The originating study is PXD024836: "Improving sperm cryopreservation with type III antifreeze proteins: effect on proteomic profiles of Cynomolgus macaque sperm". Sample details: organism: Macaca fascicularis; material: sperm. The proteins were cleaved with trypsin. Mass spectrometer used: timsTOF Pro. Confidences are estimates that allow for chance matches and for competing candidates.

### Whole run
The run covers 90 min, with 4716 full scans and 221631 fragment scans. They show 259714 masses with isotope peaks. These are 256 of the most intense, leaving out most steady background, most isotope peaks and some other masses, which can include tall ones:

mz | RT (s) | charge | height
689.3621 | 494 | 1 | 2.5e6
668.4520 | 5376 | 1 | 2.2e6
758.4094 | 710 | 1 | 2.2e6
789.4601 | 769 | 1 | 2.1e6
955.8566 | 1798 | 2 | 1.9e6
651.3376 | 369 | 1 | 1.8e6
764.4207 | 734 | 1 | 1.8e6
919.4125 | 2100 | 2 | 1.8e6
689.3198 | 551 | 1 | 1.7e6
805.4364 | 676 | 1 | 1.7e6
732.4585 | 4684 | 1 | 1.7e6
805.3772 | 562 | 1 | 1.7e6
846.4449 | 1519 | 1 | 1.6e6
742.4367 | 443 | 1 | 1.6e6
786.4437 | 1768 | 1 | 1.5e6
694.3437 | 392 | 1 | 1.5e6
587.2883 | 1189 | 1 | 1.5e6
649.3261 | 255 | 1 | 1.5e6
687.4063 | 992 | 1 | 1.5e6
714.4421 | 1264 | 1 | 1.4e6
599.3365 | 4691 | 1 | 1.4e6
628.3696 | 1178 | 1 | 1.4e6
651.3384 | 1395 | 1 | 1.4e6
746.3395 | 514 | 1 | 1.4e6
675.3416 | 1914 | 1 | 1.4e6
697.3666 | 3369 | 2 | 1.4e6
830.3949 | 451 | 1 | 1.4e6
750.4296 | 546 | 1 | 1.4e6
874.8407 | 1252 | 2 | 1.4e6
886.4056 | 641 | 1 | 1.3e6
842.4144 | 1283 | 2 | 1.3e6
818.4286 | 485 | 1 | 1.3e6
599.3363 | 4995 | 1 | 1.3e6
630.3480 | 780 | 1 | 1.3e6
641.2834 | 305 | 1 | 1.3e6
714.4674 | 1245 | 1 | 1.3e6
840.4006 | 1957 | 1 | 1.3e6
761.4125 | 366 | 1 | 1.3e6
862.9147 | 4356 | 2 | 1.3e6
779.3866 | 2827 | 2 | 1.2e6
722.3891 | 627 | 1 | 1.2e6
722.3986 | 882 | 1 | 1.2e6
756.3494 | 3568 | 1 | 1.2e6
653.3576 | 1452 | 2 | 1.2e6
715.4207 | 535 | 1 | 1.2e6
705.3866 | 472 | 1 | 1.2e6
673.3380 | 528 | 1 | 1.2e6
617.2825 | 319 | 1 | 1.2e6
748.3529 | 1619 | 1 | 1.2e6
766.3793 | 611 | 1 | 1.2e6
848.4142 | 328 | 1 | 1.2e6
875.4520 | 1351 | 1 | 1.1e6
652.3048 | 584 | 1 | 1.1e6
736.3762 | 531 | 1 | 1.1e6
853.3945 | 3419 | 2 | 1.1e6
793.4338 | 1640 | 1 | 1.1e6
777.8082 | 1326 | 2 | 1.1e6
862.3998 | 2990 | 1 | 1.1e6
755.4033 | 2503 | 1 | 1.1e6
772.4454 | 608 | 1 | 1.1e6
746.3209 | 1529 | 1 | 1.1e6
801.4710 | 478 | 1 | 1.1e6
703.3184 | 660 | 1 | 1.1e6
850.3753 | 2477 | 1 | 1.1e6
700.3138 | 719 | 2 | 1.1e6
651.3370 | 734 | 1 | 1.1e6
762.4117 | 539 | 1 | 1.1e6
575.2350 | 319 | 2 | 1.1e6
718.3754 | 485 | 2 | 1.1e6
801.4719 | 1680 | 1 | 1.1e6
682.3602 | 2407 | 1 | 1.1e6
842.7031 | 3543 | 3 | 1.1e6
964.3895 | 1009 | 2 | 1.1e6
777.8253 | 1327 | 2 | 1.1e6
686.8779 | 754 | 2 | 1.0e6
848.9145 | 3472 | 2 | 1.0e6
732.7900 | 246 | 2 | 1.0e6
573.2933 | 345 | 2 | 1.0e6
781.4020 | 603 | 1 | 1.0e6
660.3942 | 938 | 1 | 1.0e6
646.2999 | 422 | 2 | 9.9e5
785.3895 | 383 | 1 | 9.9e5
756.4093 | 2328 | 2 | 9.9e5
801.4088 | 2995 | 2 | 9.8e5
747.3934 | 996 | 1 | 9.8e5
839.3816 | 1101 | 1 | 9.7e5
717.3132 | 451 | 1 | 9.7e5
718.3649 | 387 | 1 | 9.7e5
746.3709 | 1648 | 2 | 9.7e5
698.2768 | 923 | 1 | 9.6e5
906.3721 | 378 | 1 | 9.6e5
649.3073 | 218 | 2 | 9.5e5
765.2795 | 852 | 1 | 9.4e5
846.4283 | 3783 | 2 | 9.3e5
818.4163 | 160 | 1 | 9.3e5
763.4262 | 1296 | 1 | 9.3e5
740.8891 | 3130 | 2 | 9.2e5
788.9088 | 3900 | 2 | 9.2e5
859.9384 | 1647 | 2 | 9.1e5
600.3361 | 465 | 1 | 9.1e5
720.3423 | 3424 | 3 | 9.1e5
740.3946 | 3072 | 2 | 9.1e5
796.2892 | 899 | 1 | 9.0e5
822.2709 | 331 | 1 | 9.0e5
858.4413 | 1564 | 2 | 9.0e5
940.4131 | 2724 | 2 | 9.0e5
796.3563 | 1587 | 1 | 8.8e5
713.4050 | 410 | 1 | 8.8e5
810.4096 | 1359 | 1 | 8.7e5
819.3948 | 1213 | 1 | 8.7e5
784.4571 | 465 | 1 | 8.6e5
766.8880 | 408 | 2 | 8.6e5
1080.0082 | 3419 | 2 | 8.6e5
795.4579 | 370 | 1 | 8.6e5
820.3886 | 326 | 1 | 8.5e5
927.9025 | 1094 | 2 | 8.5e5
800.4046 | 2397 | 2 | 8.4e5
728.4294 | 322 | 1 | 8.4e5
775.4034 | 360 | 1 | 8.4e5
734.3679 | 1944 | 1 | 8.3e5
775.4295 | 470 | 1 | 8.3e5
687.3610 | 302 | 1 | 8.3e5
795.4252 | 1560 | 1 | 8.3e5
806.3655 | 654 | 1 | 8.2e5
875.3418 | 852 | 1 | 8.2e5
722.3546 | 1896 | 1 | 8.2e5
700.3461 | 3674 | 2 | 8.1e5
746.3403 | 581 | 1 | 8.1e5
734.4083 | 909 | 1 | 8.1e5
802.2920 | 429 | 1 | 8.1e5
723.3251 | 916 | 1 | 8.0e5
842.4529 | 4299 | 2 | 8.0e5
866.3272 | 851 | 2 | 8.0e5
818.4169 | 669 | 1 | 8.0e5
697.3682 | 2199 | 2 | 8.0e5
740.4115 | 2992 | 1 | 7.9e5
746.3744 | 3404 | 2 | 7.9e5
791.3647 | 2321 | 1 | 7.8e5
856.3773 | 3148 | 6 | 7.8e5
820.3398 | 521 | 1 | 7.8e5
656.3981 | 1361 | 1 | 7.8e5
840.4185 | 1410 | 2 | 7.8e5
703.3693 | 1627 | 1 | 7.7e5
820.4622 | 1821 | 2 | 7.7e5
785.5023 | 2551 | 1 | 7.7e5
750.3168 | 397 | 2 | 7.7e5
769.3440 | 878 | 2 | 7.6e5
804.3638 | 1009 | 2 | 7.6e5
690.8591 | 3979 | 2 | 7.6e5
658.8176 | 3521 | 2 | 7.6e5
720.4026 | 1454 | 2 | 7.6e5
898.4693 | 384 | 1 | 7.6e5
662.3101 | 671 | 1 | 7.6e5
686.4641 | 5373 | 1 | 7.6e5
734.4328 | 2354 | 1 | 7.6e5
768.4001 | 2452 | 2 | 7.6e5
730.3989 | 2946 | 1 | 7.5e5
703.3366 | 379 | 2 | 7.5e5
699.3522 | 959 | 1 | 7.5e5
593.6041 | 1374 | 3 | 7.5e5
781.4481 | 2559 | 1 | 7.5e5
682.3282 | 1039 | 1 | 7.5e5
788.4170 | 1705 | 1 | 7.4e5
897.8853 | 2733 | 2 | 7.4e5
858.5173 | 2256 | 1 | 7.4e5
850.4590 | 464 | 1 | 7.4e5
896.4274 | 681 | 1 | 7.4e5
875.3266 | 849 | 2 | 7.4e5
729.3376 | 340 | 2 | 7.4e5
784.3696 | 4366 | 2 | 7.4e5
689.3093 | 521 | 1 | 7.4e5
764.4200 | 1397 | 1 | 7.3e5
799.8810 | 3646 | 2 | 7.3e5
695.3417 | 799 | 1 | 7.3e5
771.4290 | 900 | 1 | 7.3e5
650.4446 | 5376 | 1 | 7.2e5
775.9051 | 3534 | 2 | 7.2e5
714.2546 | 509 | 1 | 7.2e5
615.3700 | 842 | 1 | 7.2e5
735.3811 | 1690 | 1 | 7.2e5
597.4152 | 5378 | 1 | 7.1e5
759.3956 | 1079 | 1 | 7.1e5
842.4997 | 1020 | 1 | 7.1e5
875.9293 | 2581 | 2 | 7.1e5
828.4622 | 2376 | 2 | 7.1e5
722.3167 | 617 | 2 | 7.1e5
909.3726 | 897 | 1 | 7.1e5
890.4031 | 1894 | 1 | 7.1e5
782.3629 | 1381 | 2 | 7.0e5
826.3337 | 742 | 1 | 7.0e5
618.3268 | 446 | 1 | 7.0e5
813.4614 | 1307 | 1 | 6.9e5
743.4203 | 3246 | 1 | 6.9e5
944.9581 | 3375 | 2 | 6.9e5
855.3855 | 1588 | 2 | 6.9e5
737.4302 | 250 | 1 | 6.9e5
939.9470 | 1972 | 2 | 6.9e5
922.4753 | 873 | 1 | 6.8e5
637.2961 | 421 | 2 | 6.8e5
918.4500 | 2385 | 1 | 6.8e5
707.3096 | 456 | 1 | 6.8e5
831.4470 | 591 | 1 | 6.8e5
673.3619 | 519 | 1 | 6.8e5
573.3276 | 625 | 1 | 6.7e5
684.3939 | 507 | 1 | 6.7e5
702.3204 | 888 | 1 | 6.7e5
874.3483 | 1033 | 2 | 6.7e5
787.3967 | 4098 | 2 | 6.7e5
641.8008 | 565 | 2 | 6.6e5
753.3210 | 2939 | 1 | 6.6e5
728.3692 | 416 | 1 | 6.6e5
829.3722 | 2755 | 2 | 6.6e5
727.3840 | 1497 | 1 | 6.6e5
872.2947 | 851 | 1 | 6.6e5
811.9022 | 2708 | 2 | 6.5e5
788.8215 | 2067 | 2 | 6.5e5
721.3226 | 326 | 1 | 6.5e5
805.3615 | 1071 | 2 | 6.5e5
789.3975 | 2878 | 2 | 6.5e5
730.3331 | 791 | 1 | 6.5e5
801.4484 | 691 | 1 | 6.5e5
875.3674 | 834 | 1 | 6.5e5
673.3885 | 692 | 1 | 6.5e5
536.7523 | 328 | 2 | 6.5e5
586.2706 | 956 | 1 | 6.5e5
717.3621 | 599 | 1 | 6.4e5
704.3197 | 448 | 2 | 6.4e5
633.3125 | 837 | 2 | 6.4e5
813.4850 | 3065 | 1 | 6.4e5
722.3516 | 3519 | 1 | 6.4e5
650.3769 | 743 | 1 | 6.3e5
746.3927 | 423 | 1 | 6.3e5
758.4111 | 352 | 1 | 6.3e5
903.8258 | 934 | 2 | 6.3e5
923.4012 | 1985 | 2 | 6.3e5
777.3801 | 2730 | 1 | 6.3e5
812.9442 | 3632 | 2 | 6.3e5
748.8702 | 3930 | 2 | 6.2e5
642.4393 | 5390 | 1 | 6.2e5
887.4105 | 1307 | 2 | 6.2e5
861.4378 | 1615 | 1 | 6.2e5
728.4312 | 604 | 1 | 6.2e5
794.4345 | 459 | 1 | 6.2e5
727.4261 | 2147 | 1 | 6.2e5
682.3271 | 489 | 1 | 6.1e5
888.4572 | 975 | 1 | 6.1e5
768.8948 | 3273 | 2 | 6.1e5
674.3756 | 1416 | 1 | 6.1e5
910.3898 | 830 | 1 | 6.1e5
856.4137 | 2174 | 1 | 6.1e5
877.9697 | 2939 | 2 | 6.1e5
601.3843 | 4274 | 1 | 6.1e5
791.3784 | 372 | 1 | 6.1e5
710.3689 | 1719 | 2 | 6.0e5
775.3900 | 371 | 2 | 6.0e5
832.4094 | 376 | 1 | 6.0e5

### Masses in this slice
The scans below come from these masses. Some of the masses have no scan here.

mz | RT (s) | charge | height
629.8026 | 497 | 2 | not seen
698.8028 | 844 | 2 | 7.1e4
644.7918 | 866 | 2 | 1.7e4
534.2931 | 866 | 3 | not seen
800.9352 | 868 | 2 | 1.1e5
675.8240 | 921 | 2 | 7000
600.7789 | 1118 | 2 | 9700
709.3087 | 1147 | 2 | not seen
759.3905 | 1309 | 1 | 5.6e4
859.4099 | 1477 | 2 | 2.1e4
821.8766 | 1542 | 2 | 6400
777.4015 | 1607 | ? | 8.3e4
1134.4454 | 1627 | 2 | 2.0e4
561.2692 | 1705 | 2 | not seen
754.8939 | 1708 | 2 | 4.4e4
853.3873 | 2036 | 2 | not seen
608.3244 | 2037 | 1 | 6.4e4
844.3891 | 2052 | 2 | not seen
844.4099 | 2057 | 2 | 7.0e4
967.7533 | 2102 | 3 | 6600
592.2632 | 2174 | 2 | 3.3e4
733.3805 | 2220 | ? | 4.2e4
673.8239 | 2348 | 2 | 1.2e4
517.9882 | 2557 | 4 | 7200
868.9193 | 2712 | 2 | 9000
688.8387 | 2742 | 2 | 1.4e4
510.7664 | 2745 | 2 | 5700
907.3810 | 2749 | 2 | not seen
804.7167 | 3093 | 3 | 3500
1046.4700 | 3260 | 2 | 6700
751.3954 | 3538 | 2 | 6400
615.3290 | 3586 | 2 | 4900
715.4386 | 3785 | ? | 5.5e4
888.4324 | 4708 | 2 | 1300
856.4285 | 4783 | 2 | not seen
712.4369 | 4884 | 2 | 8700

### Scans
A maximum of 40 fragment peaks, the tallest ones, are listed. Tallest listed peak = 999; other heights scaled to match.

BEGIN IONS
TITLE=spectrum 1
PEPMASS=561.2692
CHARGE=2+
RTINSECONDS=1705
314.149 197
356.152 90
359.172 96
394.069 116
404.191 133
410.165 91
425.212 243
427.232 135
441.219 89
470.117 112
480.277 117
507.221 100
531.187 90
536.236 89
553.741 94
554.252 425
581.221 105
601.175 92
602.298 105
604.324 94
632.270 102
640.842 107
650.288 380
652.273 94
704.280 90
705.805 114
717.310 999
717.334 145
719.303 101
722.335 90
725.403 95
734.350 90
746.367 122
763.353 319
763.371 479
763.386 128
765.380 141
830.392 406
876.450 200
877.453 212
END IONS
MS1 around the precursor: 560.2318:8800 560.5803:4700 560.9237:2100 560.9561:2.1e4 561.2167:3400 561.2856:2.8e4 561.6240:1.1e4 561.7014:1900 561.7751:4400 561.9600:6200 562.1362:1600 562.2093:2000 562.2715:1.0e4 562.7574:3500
Candidate peptides:
- MNILTNEMR | fairly confident, 90%
Fragment ions:
y5+	650.288
y6+	763.371
y7+	876.450
b3+	359.172
y5-H2O+	632.270
y7+ 13C	877.453

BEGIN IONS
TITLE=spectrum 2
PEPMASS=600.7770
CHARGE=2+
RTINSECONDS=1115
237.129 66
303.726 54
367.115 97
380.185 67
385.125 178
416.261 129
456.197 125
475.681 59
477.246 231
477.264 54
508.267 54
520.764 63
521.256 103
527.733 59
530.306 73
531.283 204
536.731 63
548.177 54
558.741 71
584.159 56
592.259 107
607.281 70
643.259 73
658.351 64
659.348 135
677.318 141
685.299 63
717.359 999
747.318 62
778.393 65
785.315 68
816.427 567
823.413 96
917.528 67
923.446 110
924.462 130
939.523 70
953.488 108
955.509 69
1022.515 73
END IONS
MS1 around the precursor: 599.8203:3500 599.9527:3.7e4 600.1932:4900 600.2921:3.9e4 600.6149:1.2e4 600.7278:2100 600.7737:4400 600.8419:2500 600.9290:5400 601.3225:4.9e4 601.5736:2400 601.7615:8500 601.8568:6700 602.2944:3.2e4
Candidate peptides:
- C[Carbamidomethyl]SHVWDIAGR | confident, 99%
Fragment ions:
y4+	416.261
y5+	531.283
y6+	717.359
y7+	816.427
y8+	953.488
y8++	477.246
y9++	520.764
b3+	385.125
y9-H2O+	1022.515
b3-H2O+	367.115
precursor-NH3++	592.259

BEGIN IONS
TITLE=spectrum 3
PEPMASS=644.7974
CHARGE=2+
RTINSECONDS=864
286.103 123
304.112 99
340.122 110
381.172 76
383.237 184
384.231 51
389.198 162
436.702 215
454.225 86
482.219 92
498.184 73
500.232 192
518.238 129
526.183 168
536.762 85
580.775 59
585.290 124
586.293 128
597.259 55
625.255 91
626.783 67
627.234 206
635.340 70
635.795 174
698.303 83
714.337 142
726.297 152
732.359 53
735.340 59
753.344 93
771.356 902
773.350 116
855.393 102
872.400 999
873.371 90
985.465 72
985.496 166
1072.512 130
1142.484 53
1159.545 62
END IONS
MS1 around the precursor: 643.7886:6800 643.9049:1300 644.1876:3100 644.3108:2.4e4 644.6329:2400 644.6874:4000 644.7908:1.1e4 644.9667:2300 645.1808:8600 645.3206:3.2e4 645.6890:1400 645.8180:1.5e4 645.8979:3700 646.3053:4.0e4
Candidate peptides:
- ESSLTGESDHVK | confident, 99%
Fragment ions:
y3+	383.237
y5+	585.290
y6+	714.337
y7+	771.356
y8+	872.400
y8++	436.702
y9+	985.496
y10+	1072.512
y10++	536.762
y11+	1159.545
b3+	304.112
b5+	518.238
b11+	1142.484
y7-H2O+	753.344
y8-NH3+	855.393
b3-H2O+	286.103
b5-H2O+	500.232
precursor-H2O++	635.795
SDH internal	340.122
SSLT internal	389.198

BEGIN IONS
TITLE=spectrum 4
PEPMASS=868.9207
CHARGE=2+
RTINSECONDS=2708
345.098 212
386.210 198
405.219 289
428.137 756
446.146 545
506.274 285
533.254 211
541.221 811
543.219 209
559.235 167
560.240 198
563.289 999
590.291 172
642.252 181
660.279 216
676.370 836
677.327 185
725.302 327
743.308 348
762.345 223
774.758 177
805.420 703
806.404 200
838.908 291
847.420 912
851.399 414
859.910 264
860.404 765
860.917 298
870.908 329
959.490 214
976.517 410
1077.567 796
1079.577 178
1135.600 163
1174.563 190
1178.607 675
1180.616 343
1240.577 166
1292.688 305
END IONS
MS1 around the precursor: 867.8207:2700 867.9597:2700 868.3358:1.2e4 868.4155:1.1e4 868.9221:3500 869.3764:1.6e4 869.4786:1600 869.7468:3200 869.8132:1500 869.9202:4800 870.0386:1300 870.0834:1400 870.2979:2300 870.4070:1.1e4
Candidate peptides:
- DGDGTITTK[Carbamyl]ELGTVMR | fairly confident, 90%
Fragment ions:
y3+	405.219
y4+	506.274
y5+	563.289
y6+	676.370
y7+	805.420
y8+	976.517
y9+	1077.567
y10+	1178.607
b4+	345.098
b5+	446.146
b6+	559.235
b7+	660.279
b11+	1174.563
y8-NH3+	959.490
b5-H2O+	428.137
b6-H2O+	541.221
b8-H2O+	743.308
precursor-H2O++	859.910
precursor-NH3++	860.404

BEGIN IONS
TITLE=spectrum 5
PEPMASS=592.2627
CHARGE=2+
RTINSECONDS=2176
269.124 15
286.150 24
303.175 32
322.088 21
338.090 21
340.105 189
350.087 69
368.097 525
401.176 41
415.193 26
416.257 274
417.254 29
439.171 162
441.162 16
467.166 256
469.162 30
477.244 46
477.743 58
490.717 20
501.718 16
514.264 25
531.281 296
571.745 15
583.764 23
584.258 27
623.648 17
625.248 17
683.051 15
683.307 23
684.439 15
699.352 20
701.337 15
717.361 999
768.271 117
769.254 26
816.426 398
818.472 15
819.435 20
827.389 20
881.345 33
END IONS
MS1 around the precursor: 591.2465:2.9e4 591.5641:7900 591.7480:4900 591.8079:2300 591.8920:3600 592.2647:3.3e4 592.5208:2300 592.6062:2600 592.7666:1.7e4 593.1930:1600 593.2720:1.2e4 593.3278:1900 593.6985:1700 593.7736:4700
Relative to scan 2, the neutral mass is about 17.03 Da lighter. Shared peaks include scan 2's y4+, y5+, y6+, y7+ and y8++. Shifted by that mass: scan 2's b3+ to 368.097.
Candidate peptides:
- C[Pyro-carbamidomethyl]SHVWDIAGR | leaning, 75%
Fragment ions:
y3+	303.175
y4+	416.257
y5+	531.281
y6+	717.361
y7+	816.426
y8++	477.244
b3+	368.097
b4+	467.166
b6+	768.271
b7+	881.345
y3-NH3+	286.150
y5-NH3+	514.264
y6-H2O+	699.352
b3-H2O+	350.087
a3+	340.105
a4+	439.171
VWD internal	401.176
WDI internal	415.193

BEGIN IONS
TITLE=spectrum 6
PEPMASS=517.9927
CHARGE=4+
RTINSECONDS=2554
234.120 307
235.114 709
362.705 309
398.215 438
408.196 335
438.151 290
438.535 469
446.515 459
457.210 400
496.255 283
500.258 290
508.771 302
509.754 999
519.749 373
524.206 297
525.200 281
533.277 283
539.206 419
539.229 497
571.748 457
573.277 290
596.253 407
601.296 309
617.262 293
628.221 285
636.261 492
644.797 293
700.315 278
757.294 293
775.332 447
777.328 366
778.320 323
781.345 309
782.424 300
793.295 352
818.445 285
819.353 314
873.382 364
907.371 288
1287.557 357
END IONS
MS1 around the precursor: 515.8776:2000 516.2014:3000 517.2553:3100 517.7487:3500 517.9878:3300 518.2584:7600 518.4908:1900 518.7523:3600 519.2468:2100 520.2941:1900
Candidate peptides: no peptide assigned

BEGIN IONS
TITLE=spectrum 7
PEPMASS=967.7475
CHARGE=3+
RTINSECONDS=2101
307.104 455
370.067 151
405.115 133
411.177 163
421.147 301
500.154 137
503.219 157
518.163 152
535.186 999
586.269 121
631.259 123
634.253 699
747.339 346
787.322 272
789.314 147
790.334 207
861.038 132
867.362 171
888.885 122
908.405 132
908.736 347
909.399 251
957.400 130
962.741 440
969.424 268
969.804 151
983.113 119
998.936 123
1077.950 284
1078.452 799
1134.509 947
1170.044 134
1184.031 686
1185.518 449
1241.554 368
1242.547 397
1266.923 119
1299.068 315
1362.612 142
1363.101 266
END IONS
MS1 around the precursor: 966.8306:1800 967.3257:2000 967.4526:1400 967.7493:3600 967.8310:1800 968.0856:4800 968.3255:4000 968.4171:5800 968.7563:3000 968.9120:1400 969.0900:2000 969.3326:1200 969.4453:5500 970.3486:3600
Candidate peptides:
- C[Carbamidomethyl]IHSSAMPQNYQDSLGHEVIVNNQC[Carbamidomethyl] | fairly confident, 90%
Fragment ions:
y2+	307.104
y3+	421.147
y4+	535.186
y5+	634.253
y6+	747.339
b3+	411.177
b7+	787.322
b19++	1077.950
b20++	1134.509
b21++	1184.031
y4-NH3+	518.163
y24-NH3++	1362.612
PQNY internal	503.219

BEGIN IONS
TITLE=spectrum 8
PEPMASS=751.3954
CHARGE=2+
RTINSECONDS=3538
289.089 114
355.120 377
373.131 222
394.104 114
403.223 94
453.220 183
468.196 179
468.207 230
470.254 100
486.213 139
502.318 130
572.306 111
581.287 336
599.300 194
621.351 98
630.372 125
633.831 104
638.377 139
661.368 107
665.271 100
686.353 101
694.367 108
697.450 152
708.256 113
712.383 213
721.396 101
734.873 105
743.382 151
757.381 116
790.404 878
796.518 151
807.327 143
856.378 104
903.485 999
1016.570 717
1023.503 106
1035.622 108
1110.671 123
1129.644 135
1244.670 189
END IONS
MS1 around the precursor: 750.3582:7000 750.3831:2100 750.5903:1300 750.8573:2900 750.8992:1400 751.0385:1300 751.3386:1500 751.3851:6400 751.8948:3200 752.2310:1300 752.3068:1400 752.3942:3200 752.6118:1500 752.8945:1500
Candidate peptides:
- EQDLLLC[Carbamidomethyl]QLELK | confident, 99%
Fragment ions:
y4+	502.318
y5+	630.372
y6+	790.404
y7+	903.485
y8+	1016.570
y9+	1129.644
y10+	1244.670
b3+	373.131
b4+	486.213
b5+	599.300
b6+	712.383
b3-H2O+	355.120
b4-H2O+	468.207
b5-H2O+	581.287
b6-H2O+	694.367
QDLL internal	470.254

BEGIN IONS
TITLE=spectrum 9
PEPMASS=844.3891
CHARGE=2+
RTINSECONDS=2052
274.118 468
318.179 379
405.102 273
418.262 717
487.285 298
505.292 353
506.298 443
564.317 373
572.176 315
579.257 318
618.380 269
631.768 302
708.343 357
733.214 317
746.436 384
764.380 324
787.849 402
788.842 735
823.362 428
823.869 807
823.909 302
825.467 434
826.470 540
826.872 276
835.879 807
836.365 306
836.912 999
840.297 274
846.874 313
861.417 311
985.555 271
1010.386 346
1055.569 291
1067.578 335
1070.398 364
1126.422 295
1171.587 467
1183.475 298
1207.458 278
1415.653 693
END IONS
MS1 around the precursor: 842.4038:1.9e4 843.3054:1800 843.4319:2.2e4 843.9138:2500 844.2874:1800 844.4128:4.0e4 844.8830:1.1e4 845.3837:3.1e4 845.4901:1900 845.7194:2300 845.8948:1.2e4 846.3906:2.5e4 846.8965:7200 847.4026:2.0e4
Candidate peptides: unknown

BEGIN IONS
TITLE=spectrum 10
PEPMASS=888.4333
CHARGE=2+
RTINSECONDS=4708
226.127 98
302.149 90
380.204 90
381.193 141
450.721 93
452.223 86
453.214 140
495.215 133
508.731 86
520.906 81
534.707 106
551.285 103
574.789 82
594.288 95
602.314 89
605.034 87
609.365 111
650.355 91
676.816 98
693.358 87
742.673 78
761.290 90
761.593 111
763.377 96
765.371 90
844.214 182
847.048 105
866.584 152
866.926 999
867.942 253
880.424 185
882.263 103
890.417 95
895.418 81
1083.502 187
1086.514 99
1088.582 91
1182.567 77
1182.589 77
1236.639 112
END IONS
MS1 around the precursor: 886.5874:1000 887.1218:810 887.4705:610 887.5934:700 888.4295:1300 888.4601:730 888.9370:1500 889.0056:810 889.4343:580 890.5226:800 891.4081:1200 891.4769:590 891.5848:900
Candidate peptides:
- HAK[Carbamyl]DVVSDLIDSFMR | doubtful, 35%
Fragment ions:
y9+	1083.502
y10+	1182.589
b3+	380.204
b5+	594.288
b6+	693.358
b8+	895.418
b11+	1236.639
b7-NH3+	763.377

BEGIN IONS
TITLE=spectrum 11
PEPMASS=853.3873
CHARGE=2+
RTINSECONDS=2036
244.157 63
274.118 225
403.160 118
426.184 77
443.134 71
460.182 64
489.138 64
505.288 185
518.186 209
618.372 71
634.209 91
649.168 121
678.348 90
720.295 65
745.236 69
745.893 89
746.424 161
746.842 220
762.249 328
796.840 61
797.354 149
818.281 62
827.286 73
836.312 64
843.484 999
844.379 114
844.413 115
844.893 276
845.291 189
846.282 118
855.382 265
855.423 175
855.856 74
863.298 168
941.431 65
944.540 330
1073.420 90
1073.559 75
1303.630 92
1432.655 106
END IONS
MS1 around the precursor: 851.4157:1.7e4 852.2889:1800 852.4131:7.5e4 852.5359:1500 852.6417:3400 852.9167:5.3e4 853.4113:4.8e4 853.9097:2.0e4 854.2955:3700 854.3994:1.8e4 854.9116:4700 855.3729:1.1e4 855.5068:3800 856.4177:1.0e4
Candidate peptides:
- LC[Carbamidomethyl]EDDETPGALSGLTK | fairly confident, 90%
Fragment ions:
y5+	505.288
y6+	618.372
y8+	746.424
y9+	843.484
y10+	944.540
y11+	1073.559
y13+	1303.630
y14+	1432.655
y15++	796.840
b2+	274.118
b3+	403.160
b4+	518.186
b6+	762.249
b7+	863.298
b7-H2O+	845.291
precursor-H2O++	844.379
precursor-NH3++	844.893
EDDE internal	489.138

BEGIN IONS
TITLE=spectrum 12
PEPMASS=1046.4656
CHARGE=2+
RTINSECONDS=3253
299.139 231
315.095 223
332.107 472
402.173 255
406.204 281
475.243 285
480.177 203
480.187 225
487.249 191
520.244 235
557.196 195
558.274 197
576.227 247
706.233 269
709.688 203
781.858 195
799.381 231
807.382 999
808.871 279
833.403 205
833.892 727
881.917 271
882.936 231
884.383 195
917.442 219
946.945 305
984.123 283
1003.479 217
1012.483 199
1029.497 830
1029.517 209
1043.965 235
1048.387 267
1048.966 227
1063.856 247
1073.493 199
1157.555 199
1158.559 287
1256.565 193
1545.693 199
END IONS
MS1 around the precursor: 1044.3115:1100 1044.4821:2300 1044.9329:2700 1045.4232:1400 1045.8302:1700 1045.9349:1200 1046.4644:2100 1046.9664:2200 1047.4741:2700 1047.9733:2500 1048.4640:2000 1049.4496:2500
Candidate peptides:
- DSEFPIDMQPNANLNVC[Carbamidomethyl]K | fairly confident, 90%
Fragment ions:
y3+	406.204
y4+	520.244
y9+	1029.517
y10+	1157.555
y14++	807.382
b3+	332.107
b5+	576.227
y9-NH3+	1012.483
EFPI internal	487.249

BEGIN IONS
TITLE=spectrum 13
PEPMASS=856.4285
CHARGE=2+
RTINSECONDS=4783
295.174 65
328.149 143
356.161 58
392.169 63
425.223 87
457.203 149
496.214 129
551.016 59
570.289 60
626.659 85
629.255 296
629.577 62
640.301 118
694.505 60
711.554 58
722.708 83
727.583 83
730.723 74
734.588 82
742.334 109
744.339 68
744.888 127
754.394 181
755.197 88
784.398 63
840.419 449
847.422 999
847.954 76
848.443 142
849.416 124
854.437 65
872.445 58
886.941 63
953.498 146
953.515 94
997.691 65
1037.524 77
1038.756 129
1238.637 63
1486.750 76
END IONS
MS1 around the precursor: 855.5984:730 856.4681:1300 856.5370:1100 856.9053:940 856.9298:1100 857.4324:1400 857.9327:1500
Candidate peptides:
- QPFTGDLLSLSQMFK | fairly confident, 90%
Fragment ions:
y3+	425.223
y5+	640.301
y7+	840.419
y8+	953.515
y11+	1238.637
y13+	1486.750
b8+	872.445
b3-NH3+	356.161
b4-NH3+	457.203
b6-NH3+	629.255
b7-NH3+	742.334
b8-H2O+	854.437
precursor-H2O++	847.422

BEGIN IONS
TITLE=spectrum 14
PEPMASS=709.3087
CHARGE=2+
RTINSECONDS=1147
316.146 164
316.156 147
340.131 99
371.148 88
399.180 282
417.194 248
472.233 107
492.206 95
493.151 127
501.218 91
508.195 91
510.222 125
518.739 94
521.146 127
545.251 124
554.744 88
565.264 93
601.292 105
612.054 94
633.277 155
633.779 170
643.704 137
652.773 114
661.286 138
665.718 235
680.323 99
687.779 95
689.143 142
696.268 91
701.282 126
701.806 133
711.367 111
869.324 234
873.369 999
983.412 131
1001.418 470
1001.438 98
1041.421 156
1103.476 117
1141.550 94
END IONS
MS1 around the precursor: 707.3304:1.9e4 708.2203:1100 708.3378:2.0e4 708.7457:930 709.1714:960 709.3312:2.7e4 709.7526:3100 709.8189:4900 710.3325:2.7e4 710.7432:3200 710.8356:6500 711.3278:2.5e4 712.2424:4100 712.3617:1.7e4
Candidate peptides:
- DSLTQPDEEPMR | fairly confident, 90%
Fragment ions:
y5+	661.286
y7+	873.369
y8+	1001.438
y8++	501.218
b3+	316.146
b4+	417.194
b5+	545.251
y8-H2O+	983.412
y8-H2O++	492.206
b4-H2O+	399.180

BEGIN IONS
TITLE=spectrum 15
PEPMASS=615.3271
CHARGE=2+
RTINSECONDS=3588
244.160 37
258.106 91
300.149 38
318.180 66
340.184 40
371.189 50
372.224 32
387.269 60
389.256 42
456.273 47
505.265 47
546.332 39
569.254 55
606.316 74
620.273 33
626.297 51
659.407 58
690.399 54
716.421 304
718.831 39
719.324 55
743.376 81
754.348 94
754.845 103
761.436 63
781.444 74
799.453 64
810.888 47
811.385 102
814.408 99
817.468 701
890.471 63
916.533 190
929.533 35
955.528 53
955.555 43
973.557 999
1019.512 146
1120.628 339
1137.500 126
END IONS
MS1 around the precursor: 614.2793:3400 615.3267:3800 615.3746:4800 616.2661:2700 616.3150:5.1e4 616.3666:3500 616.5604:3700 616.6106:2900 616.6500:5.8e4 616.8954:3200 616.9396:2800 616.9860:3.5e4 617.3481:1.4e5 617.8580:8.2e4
Candidate peptides:
- PLEEATLSELK | fairly confident, 85%
Fragment ions:
y6+	690.399
y7+	761.436
y8+	890.471
y9+	1019.512
b3+	340.184
y7-H2O++	372.224
precursor-H2O++	606.316

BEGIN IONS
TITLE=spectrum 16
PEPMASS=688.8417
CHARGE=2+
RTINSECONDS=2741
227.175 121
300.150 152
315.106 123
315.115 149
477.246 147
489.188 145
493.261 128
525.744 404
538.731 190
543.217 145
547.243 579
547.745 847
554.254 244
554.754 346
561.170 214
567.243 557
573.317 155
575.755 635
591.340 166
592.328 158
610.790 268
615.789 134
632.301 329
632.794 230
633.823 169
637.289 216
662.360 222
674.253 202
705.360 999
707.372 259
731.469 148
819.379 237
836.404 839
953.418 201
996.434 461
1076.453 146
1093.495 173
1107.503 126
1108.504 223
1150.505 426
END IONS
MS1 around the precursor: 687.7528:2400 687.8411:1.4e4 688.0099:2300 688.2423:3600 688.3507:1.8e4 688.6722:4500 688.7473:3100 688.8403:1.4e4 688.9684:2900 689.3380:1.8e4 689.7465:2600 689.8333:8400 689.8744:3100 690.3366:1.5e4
Candidate peptides:
- LLGPC[Carbamidomethyl]MDIMK[Carbamyl]R | leaning, 75%
Fragment ions:
y5+	705.360
y6+	836.404
y7+	996.434
y8+	1093.495
y8++	547.243
y9+	1150.505
y9++	575.755
y10++	632.301
b2+	227.175
y4-NH3+	573.317
y6-NH3+	819.379
y8-NH3+	1076.453
y8-NH3++	538.731
y9-NH3++	567.243

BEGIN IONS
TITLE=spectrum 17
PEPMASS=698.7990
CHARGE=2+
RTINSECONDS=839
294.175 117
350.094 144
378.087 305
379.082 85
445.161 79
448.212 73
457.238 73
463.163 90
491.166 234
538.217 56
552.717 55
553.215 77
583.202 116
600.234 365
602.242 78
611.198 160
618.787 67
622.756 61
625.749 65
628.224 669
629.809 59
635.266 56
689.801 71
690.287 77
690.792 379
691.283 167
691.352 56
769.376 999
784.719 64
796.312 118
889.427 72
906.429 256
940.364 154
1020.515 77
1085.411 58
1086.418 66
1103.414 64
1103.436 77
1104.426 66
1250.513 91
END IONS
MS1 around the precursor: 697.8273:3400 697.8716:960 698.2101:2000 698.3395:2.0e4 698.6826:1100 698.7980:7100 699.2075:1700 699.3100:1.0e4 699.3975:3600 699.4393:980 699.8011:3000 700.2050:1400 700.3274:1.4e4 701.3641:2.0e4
Candidate peptides:
- C[Carbamidomethyl]GC[Carbamidomethyl]LHPAGSYFK | confident, 99%
Fragment ions:
y2+	294.175
y3+	457.238
y7+	769.376
y8+	906.429
y11++	618.787
b3+	378.087
b4+	491.166
b5+	628.224
b7+	796.312
b9+	940.364
b11++	625.749
b10-H2O+	1085.411
a3+	350.094
a5+	600.234
precursor-H2O++	689.801
precursor-NH3++	690.287
b10-H2O+ 13C	1086.418

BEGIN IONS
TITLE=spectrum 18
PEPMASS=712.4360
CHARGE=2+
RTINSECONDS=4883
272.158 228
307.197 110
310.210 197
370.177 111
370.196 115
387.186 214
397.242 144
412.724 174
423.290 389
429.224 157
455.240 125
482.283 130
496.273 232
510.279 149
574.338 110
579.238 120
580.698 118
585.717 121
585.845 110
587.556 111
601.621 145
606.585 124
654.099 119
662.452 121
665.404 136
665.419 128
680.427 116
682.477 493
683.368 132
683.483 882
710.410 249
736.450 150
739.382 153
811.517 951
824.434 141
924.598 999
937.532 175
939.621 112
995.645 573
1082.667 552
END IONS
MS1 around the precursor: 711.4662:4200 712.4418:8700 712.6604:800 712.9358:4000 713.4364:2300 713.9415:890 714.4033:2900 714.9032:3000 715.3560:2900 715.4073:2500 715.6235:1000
Candidate peptides:
- LDLSALEPVLLIK | fairly confident, 90%
Fragment ions:
y6+	682.477
y7+	811.517
y8+	924.598
y9+	995.645
y10+	1082.667
b4+	429.224
LSA internal	272.158
PVL internal	310.210
PVLL internal	423.290

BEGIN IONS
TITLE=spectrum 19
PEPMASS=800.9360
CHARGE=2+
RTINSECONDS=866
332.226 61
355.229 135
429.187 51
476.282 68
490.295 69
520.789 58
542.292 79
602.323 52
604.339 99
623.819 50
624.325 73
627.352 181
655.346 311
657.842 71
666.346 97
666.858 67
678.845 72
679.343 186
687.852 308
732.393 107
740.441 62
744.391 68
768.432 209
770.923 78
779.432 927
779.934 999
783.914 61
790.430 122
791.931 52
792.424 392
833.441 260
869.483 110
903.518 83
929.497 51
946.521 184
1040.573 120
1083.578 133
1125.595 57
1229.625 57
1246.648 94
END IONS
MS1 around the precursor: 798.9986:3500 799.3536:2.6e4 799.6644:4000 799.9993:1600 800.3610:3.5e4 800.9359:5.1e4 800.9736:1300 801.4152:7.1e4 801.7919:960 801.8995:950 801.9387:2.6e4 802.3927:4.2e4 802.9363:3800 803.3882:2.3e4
Candidate peptides:
- LIQYHLTQQTK[Carbamyl]GK | tentative, 60%
Fragment ions:
y4+	476.282
y5+	604.339
y6+	732.393
y7+	833.441
y8+	946.521
y9+	1083.578
y9++	542.292
y10+	1246.648
y10++	623.819
y11++	687.852
y12++	744.391
b3+	355.229
b5+	655.346
b6+	768.432
b7+	869.483
b9+	1125.595
y8-NH3+	929.497
y10-NH3+	1229.625
y11-H2O++	678.845
y11-NH3++	679.343
a5+	627.352
a6+	740.441
precursor-H2O++	791.931
precursor-NH3++	792.424
y10++ 13C	624.325

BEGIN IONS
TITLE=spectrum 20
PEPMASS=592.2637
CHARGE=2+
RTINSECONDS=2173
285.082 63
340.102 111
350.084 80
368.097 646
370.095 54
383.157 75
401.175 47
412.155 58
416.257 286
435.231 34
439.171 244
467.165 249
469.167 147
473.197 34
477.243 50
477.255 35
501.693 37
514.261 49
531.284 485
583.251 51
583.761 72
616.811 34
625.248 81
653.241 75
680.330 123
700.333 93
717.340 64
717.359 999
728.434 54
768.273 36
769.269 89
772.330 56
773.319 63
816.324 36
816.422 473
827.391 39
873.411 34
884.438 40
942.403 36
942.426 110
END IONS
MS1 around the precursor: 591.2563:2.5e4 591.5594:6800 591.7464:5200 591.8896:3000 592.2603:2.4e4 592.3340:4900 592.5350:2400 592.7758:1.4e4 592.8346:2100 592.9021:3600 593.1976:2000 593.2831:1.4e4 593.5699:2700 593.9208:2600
Relative to scan 2, this peptide measures about 17.03 Da lighter. The peaks in common include scan 2's y4+, y5+, y6+, y7+ and y8++. Shifted by that mass: that scan's b3+ to 368.097.
Candidate peptides:
- C[Pyro-carbamidomethyl]SHVWDIAGR | leaning, 75%
Fragment ions:
y4+	416.257
y5+	531.284
y6+	717.359
y7+	816.422
y8++	477.243
b3+	368.097
b4+	467.165
b5+	653.241
b6+	768.273
y5-NH3+	514.261
y6-NH3+	700.333
b3-H2O+	350.084
a3+	340.102
a4+	439.171
a5+	625.248
precursor-H2O++	583.251
VWD internal	401.175

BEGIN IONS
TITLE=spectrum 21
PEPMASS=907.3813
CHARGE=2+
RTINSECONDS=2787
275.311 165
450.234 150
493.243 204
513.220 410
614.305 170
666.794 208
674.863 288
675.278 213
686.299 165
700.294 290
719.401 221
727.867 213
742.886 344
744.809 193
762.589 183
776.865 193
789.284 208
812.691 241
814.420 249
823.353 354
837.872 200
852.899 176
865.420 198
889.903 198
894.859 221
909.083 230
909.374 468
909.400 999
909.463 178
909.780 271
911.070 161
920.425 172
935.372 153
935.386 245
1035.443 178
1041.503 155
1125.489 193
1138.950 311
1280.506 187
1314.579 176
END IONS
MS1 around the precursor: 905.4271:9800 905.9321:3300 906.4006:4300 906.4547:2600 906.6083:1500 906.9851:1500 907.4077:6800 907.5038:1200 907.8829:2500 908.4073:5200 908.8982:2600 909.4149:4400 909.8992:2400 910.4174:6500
Candidate peptides:
- TDIFGDMVC[Carbamidomethyl]AGDAQGEK | tentative, 60%
Fragment ions:
y9+	935.386
y12+	1280.506
y7-H2O+	686.299

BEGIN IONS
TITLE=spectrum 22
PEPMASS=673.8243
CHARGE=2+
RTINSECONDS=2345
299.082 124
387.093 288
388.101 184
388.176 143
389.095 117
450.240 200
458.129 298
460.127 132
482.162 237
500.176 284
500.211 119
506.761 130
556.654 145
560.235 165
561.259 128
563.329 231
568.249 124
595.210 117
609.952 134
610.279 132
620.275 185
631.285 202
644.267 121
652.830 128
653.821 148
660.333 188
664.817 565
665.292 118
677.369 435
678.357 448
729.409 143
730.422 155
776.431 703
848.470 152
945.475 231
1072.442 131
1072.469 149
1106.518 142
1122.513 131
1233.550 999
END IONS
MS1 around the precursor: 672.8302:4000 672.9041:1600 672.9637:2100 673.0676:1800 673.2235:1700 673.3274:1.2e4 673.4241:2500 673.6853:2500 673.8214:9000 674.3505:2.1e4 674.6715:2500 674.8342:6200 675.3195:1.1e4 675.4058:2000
Candidate peptides:
- LQ[Ammonia-loss]C[Carbamidomethyl]DAVNLAFGR | leaning, 70%
Fragment ions:
y4+	450.240
y5+	563.329
y6+	677.369
y7+	776.431
y10+	1122.513
y11+	1233.550
b4+	500.176
y6-NH3+	660.333
y9-NH3+	945.475
b4-H2O+	482.162
precursor-H2O++	664.817
Q[Ammonia-loss]C[Carbamidomethyl]D internal	387.093
Q[Ammonia-loss]C[Carbamidomethyl]DA internal	458.129

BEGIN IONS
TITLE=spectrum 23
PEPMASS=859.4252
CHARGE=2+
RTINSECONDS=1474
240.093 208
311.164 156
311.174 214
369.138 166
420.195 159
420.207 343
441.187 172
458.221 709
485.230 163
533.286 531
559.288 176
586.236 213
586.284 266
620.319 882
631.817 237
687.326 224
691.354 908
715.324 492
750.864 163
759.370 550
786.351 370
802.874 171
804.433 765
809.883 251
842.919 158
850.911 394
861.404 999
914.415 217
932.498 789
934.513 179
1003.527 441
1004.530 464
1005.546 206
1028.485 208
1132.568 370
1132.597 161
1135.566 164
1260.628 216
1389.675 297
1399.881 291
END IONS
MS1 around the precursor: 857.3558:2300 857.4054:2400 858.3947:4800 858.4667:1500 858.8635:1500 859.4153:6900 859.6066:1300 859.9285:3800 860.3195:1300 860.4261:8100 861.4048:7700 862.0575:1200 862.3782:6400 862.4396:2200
Candidate peptides:
- VTQEQEAQLASLDASK | confident, 99%
Fragment ions:
y4+	420.207
y5+	533.286
y6+	620.319
y7+	691.354
y8+	804.433
y9+	932.498
y10+	1003.527
y11+	1132.597
y12+	1260.628
y13+	1389.675
y14++	759.370
y15++	809.883
b4+	458.221
b5+	586.284
b6+	715.324
b7+	786.351
b8+	914.415
y14-NH3++	750.864
b3-H2O+	311.174
b4-NH3+	441.187
a6+	687.326
precursor-NH3++	850.911
y10+ 13C	1004.530

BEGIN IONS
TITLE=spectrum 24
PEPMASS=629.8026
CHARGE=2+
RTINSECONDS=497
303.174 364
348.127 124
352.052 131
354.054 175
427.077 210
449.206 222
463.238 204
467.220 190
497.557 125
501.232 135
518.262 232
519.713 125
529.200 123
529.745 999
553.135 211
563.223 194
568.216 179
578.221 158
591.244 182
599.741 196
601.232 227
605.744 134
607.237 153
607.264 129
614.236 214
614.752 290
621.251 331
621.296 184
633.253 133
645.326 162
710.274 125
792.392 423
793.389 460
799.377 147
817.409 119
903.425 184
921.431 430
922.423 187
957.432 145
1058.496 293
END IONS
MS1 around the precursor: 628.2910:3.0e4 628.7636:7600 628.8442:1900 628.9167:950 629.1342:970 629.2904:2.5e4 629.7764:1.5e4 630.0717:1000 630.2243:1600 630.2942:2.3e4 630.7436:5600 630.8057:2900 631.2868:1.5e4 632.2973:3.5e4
Candidate peptides:
- TVHEFINDQR | confident, 99%
Fragment ions:
y2+	303.174
y5+	645.326
y6+	792.392
y7+	921.431
y8+	1058.496
y8++	529.745
b4+	467.220
y7-H2O+	903.425
b4-H2O+	449.206
precursor-NH3++	621.296

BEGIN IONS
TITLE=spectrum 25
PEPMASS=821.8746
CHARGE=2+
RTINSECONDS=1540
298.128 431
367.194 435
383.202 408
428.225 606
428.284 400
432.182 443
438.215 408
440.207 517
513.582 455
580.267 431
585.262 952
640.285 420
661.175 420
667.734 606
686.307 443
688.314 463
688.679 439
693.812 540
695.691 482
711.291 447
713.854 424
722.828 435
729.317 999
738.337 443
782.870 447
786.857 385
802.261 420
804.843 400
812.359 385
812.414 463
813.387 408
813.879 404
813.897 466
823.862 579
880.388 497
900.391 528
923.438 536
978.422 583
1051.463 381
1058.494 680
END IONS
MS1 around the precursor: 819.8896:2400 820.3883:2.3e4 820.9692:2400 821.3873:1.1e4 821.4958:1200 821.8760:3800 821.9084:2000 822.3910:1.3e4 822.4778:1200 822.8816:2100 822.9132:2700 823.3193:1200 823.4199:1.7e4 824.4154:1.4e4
Candidate peptides: unassigned

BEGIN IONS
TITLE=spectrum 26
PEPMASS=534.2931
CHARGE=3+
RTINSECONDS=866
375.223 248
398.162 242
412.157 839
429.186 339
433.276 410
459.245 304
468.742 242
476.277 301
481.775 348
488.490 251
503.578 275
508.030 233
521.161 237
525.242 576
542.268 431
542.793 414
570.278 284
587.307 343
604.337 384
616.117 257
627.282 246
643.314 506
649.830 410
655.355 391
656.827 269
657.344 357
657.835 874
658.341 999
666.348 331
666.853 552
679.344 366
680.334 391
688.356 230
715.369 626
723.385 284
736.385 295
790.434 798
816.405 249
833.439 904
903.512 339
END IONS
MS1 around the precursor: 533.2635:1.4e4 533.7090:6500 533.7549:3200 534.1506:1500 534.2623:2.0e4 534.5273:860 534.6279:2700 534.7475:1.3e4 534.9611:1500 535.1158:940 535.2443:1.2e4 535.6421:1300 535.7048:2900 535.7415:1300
Candidate peptides:
- LIQYHLTQQTK[Carbamyl]GK | doubtful, 30%
- LIQYHLTQQTKGK[Carbamyl] | doubtful, 5%
Fragment ions (best match):
y4+	476.277
y5+	604.337
y7+	833.439
b5+	655.355
y5-NH3+	587.307
y6-NH3+	715.369
y7-NH3+	816.405
y11-NH3++	679.344
QYH internal	429.186
IQYH internal	542.268

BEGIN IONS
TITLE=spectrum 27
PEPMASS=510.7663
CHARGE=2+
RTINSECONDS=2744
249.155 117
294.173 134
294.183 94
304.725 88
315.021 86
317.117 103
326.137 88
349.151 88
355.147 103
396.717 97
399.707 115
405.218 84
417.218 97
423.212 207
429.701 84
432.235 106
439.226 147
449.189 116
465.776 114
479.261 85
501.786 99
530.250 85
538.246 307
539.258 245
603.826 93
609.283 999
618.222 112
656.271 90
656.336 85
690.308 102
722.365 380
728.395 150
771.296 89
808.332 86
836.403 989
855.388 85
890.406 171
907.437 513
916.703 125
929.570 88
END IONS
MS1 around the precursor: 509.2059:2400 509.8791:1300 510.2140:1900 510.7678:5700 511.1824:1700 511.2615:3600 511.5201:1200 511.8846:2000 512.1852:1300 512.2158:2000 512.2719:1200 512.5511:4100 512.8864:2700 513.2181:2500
Candidate peptides:
- IANLADEFK | confident, 99%
Fragment ions:
y2+	294.183
y3+	423.212
y4+	538.246
y5+	609.283
y6+	722.365
y7+	836.403
y8+	907.437
y3-H2O+	405.218
y8-NH3+	890.406

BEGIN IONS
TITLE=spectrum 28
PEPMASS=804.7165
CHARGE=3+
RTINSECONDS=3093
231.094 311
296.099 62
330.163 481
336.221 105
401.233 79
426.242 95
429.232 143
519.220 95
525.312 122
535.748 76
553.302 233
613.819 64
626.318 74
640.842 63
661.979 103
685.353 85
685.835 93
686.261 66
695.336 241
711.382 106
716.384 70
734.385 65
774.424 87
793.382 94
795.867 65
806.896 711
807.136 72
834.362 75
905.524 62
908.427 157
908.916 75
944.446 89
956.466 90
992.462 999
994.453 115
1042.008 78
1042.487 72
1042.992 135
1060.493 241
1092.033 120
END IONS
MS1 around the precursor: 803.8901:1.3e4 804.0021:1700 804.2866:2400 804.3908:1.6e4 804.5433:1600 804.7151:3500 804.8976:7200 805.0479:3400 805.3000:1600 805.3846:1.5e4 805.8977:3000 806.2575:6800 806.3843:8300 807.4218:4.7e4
Candidate peptides:
- TEVVPALDDLNSHVTC[Carbamidomethyl]SVYHR | tentative, 60%
Fragment ions:
y15++	908.427
y17++	992.462
y18++	1042.008
b2+	231.094
b3+	330.163
b4+	429.232
b19-NH3++	1042.487
b19-NH3++ 13C	1042.992

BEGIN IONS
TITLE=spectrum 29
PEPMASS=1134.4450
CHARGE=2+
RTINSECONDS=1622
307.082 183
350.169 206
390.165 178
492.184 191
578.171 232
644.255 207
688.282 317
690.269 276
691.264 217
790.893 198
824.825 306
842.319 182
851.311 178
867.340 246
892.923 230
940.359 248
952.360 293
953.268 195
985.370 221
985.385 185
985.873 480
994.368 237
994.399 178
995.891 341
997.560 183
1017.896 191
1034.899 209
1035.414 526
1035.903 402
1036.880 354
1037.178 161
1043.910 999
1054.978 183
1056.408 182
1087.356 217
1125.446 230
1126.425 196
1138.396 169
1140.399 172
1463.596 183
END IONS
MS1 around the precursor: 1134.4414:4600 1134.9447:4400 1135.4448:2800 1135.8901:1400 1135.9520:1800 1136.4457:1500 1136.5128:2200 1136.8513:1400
Candidate peptides:
- VGDTEGEYHTASSENC[Carbamidomethyl]YSVY | tentative, 60%
Fragment ions:
y5+	691.264
y18++	1056.408
b7+	688.282
b14+	1463.596
b18++	994.399
b19++	1043.910
y3-H2O+	350.169
b18-H2O++	985.385
b18-NH3++	985.873
b19-H2O++	1034.899
b19-NH3++	1035.414
precursor-H2O++	1125.446

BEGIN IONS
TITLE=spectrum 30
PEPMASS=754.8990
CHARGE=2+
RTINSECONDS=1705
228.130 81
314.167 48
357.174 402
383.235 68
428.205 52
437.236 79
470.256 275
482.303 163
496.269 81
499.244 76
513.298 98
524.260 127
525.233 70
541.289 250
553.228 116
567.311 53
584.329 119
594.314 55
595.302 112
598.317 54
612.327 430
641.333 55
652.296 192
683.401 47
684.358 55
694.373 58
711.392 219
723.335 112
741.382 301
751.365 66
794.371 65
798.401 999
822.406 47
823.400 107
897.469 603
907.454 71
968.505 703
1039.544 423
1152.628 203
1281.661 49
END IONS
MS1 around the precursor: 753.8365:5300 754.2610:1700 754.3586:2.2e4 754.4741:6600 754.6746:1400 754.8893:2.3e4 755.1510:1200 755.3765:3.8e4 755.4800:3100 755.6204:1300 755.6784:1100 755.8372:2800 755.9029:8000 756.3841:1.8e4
Candidate peptides:
- NLELAAVGGSDVHVK | confident, 99%
Fragment ions:
y3+	383.235
y4+	482.303
y6+	684.358
y7+	741.382
y8+	798.401
y9+	897.469
y10+	968.505
y11+	1039.544
y12+	1152.628
y13+	1281.661
y13++	641.333
b2+	228.130
b3+	357.174
b4+	470.256
b5+	541.289
b6+	612.327
b7+	711.392
b5-NH3+	524.260
b6-H2O+	594.314
b6-NH3+	595.302
b7-NH3+	694.373
a5+	513.298
a6+	584.329
a7+	683.401
ELA internal	314.167

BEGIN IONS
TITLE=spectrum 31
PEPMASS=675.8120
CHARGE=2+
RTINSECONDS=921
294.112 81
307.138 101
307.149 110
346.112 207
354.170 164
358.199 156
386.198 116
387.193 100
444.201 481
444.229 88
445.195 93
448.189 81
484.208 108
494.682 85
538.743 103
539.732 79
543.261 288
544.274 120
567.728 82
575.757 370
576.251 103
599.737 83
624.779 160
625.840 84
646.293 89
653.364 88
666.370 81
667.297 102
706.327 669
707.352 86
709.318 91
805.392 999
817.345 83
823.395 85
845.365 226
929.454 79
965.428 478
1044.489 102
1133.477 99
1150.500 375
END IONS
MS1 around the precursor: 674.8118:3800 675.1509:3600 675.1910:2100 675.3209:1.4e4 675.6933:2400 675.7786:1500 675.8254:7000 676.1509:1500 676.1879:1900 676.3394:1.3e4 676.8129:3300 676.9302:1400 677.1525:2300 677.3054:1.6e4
Candidate peptides:
- SLGQC[Carbamidomethyl]VYVHC[Carbamidomethyl]K | confident, 99%
Fragment ions:
y2+	307.138
y3+	444.201
y4+	543.261
y5+	706.327
y6+	805.392
y7+	965.428
y9+	1150.500
y9++	575.757
b4+	386.198
b9+	1044.489
y8-NH3++	538.743
y9-NH3+	1133.477
precursor-NH3++	667.297
GQC[Carbamidomethyl] internal	346.112

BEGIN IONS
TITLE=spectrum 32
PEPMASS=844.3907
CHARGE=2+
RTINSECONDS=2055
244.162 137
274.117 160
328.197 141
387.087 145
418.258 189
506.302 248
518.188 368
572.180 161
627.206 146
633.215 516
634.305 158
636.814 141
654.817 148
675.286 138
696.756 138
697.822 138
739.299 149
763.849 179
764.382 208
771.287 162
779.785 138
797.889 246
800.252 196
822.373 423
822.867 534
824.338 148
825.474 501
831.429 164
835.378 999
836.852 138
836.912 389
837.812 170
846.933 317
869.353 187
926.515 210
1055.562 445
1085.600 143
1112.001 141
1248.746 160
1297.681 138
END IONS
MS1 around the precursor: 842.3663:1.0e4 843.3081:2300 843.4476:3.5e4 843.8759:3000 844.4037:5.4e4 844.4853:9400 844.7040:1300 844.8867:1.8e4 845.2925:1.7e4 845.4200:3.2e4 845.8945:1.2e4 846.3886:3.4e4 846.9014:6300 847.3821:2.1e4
Candidate peptides:
- LC[Carbamidomethyl]EDDETPGALS[Dehydrated]GLTK | doubtful, 30%
- LC[Carbamidomethyl]EDDETPGALSGLT[Dehydrated]K | doubtful, 5%
Fragment ions (best match):
y4+	418.258
y9+	825.474
y10+	926.515
y11+	1055.562
b2+	274.117
b4+	518.188
b5+	633.215
y13-H2O++	634.305
precursor-H2O++	835.378

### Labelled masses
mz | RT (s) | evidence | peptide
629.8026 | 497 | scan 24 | TVHEFINDQR
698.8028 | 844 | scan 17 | C[Carbamidomethyl]GC[Carbamidomethyl]LHPAGSYFK
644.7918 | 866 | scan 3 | ESSLTGESDHVK
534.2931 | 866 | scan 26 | LIQYHLTQQTK[Carbamyl]GK (only a guess)
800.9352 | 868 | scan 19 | LIQYHLTQQTK[Carbamyl]GK (uncertain)
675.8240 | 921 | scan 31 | SLGQC[Carbamidomethyl]VYVHC[Carbamidomethyl]K
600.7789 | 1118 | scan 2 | C[Carbamidomethyl]SHVWDIAGR
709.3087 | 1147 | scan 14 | DSLTQPDEEPMR
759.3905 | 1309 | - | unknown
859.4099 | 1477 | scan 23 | VTQEQEAQLASLDASK
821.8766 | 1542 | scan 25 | unknown
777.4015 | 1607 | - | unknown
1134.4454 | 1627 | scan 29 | VGDTEGEYHTASSENC[Carbamidomethyl]YSVY (uncertain)
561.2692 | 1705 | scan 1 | MNILTNEMR
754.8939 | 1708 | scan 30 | NLELAAVGGSDVHVK
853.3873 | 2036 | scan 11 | LC[Carbamidomethyl]EDDETPGALSGLTK
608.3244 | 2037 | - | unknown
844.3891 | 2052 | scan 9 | unknown
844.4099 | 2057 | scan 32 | LC[Carbamidomethyl]EDDETPGALS[Dehydrated]GLTK (only a guess)
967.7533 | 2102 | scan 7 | C[Carbamidomethyl]IHSSAMPQNYQDSLGHEVIVNNQC[Carbamidomethyl]
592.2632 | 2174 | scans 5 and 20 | C[Pyro-carbamidomethyl]SHVWDIAGR (uncertain)
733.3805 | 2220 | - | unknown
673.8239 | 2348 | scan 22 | LQ[Ammonia-loss]C[Carbamidomethyl]DAVNLAFGR (uncertain)
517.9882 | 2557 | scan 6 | unknown
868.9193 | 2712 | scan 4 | DGDGTITTK[Carbamyl]ELGTVMR
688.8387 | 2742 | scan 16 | LLGPC[Carbamidomethyl]MDIMK[Carbamyl]R (uncertain)
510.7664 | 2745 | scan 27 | IANLADEFK
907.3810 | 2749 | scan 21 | TDIFGDMVC[Carbamidomethyl]AGDAQGEK (uncertain)
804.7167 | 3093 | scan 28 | TEVVPALDDLNSHVTC[Carbamidomethyl]SVYHR (uncertain)
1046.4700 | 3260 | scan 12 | DSEFPIDMQPNANLNVC[Carbamidomethyl]K
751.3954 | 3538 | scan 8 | EQDLLLC[Carbamidomethyl]QLELK
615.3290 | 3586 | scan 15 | PLEEATLSELK
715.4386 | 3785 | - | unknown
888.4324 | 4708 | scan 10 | HAK[Carbamyl]DVVSDLIDSFMR (only a guess)
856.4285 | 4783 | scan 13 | QPFTGDLLSLSQMFK
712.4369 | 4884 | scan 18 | LDLSALEPVLLIK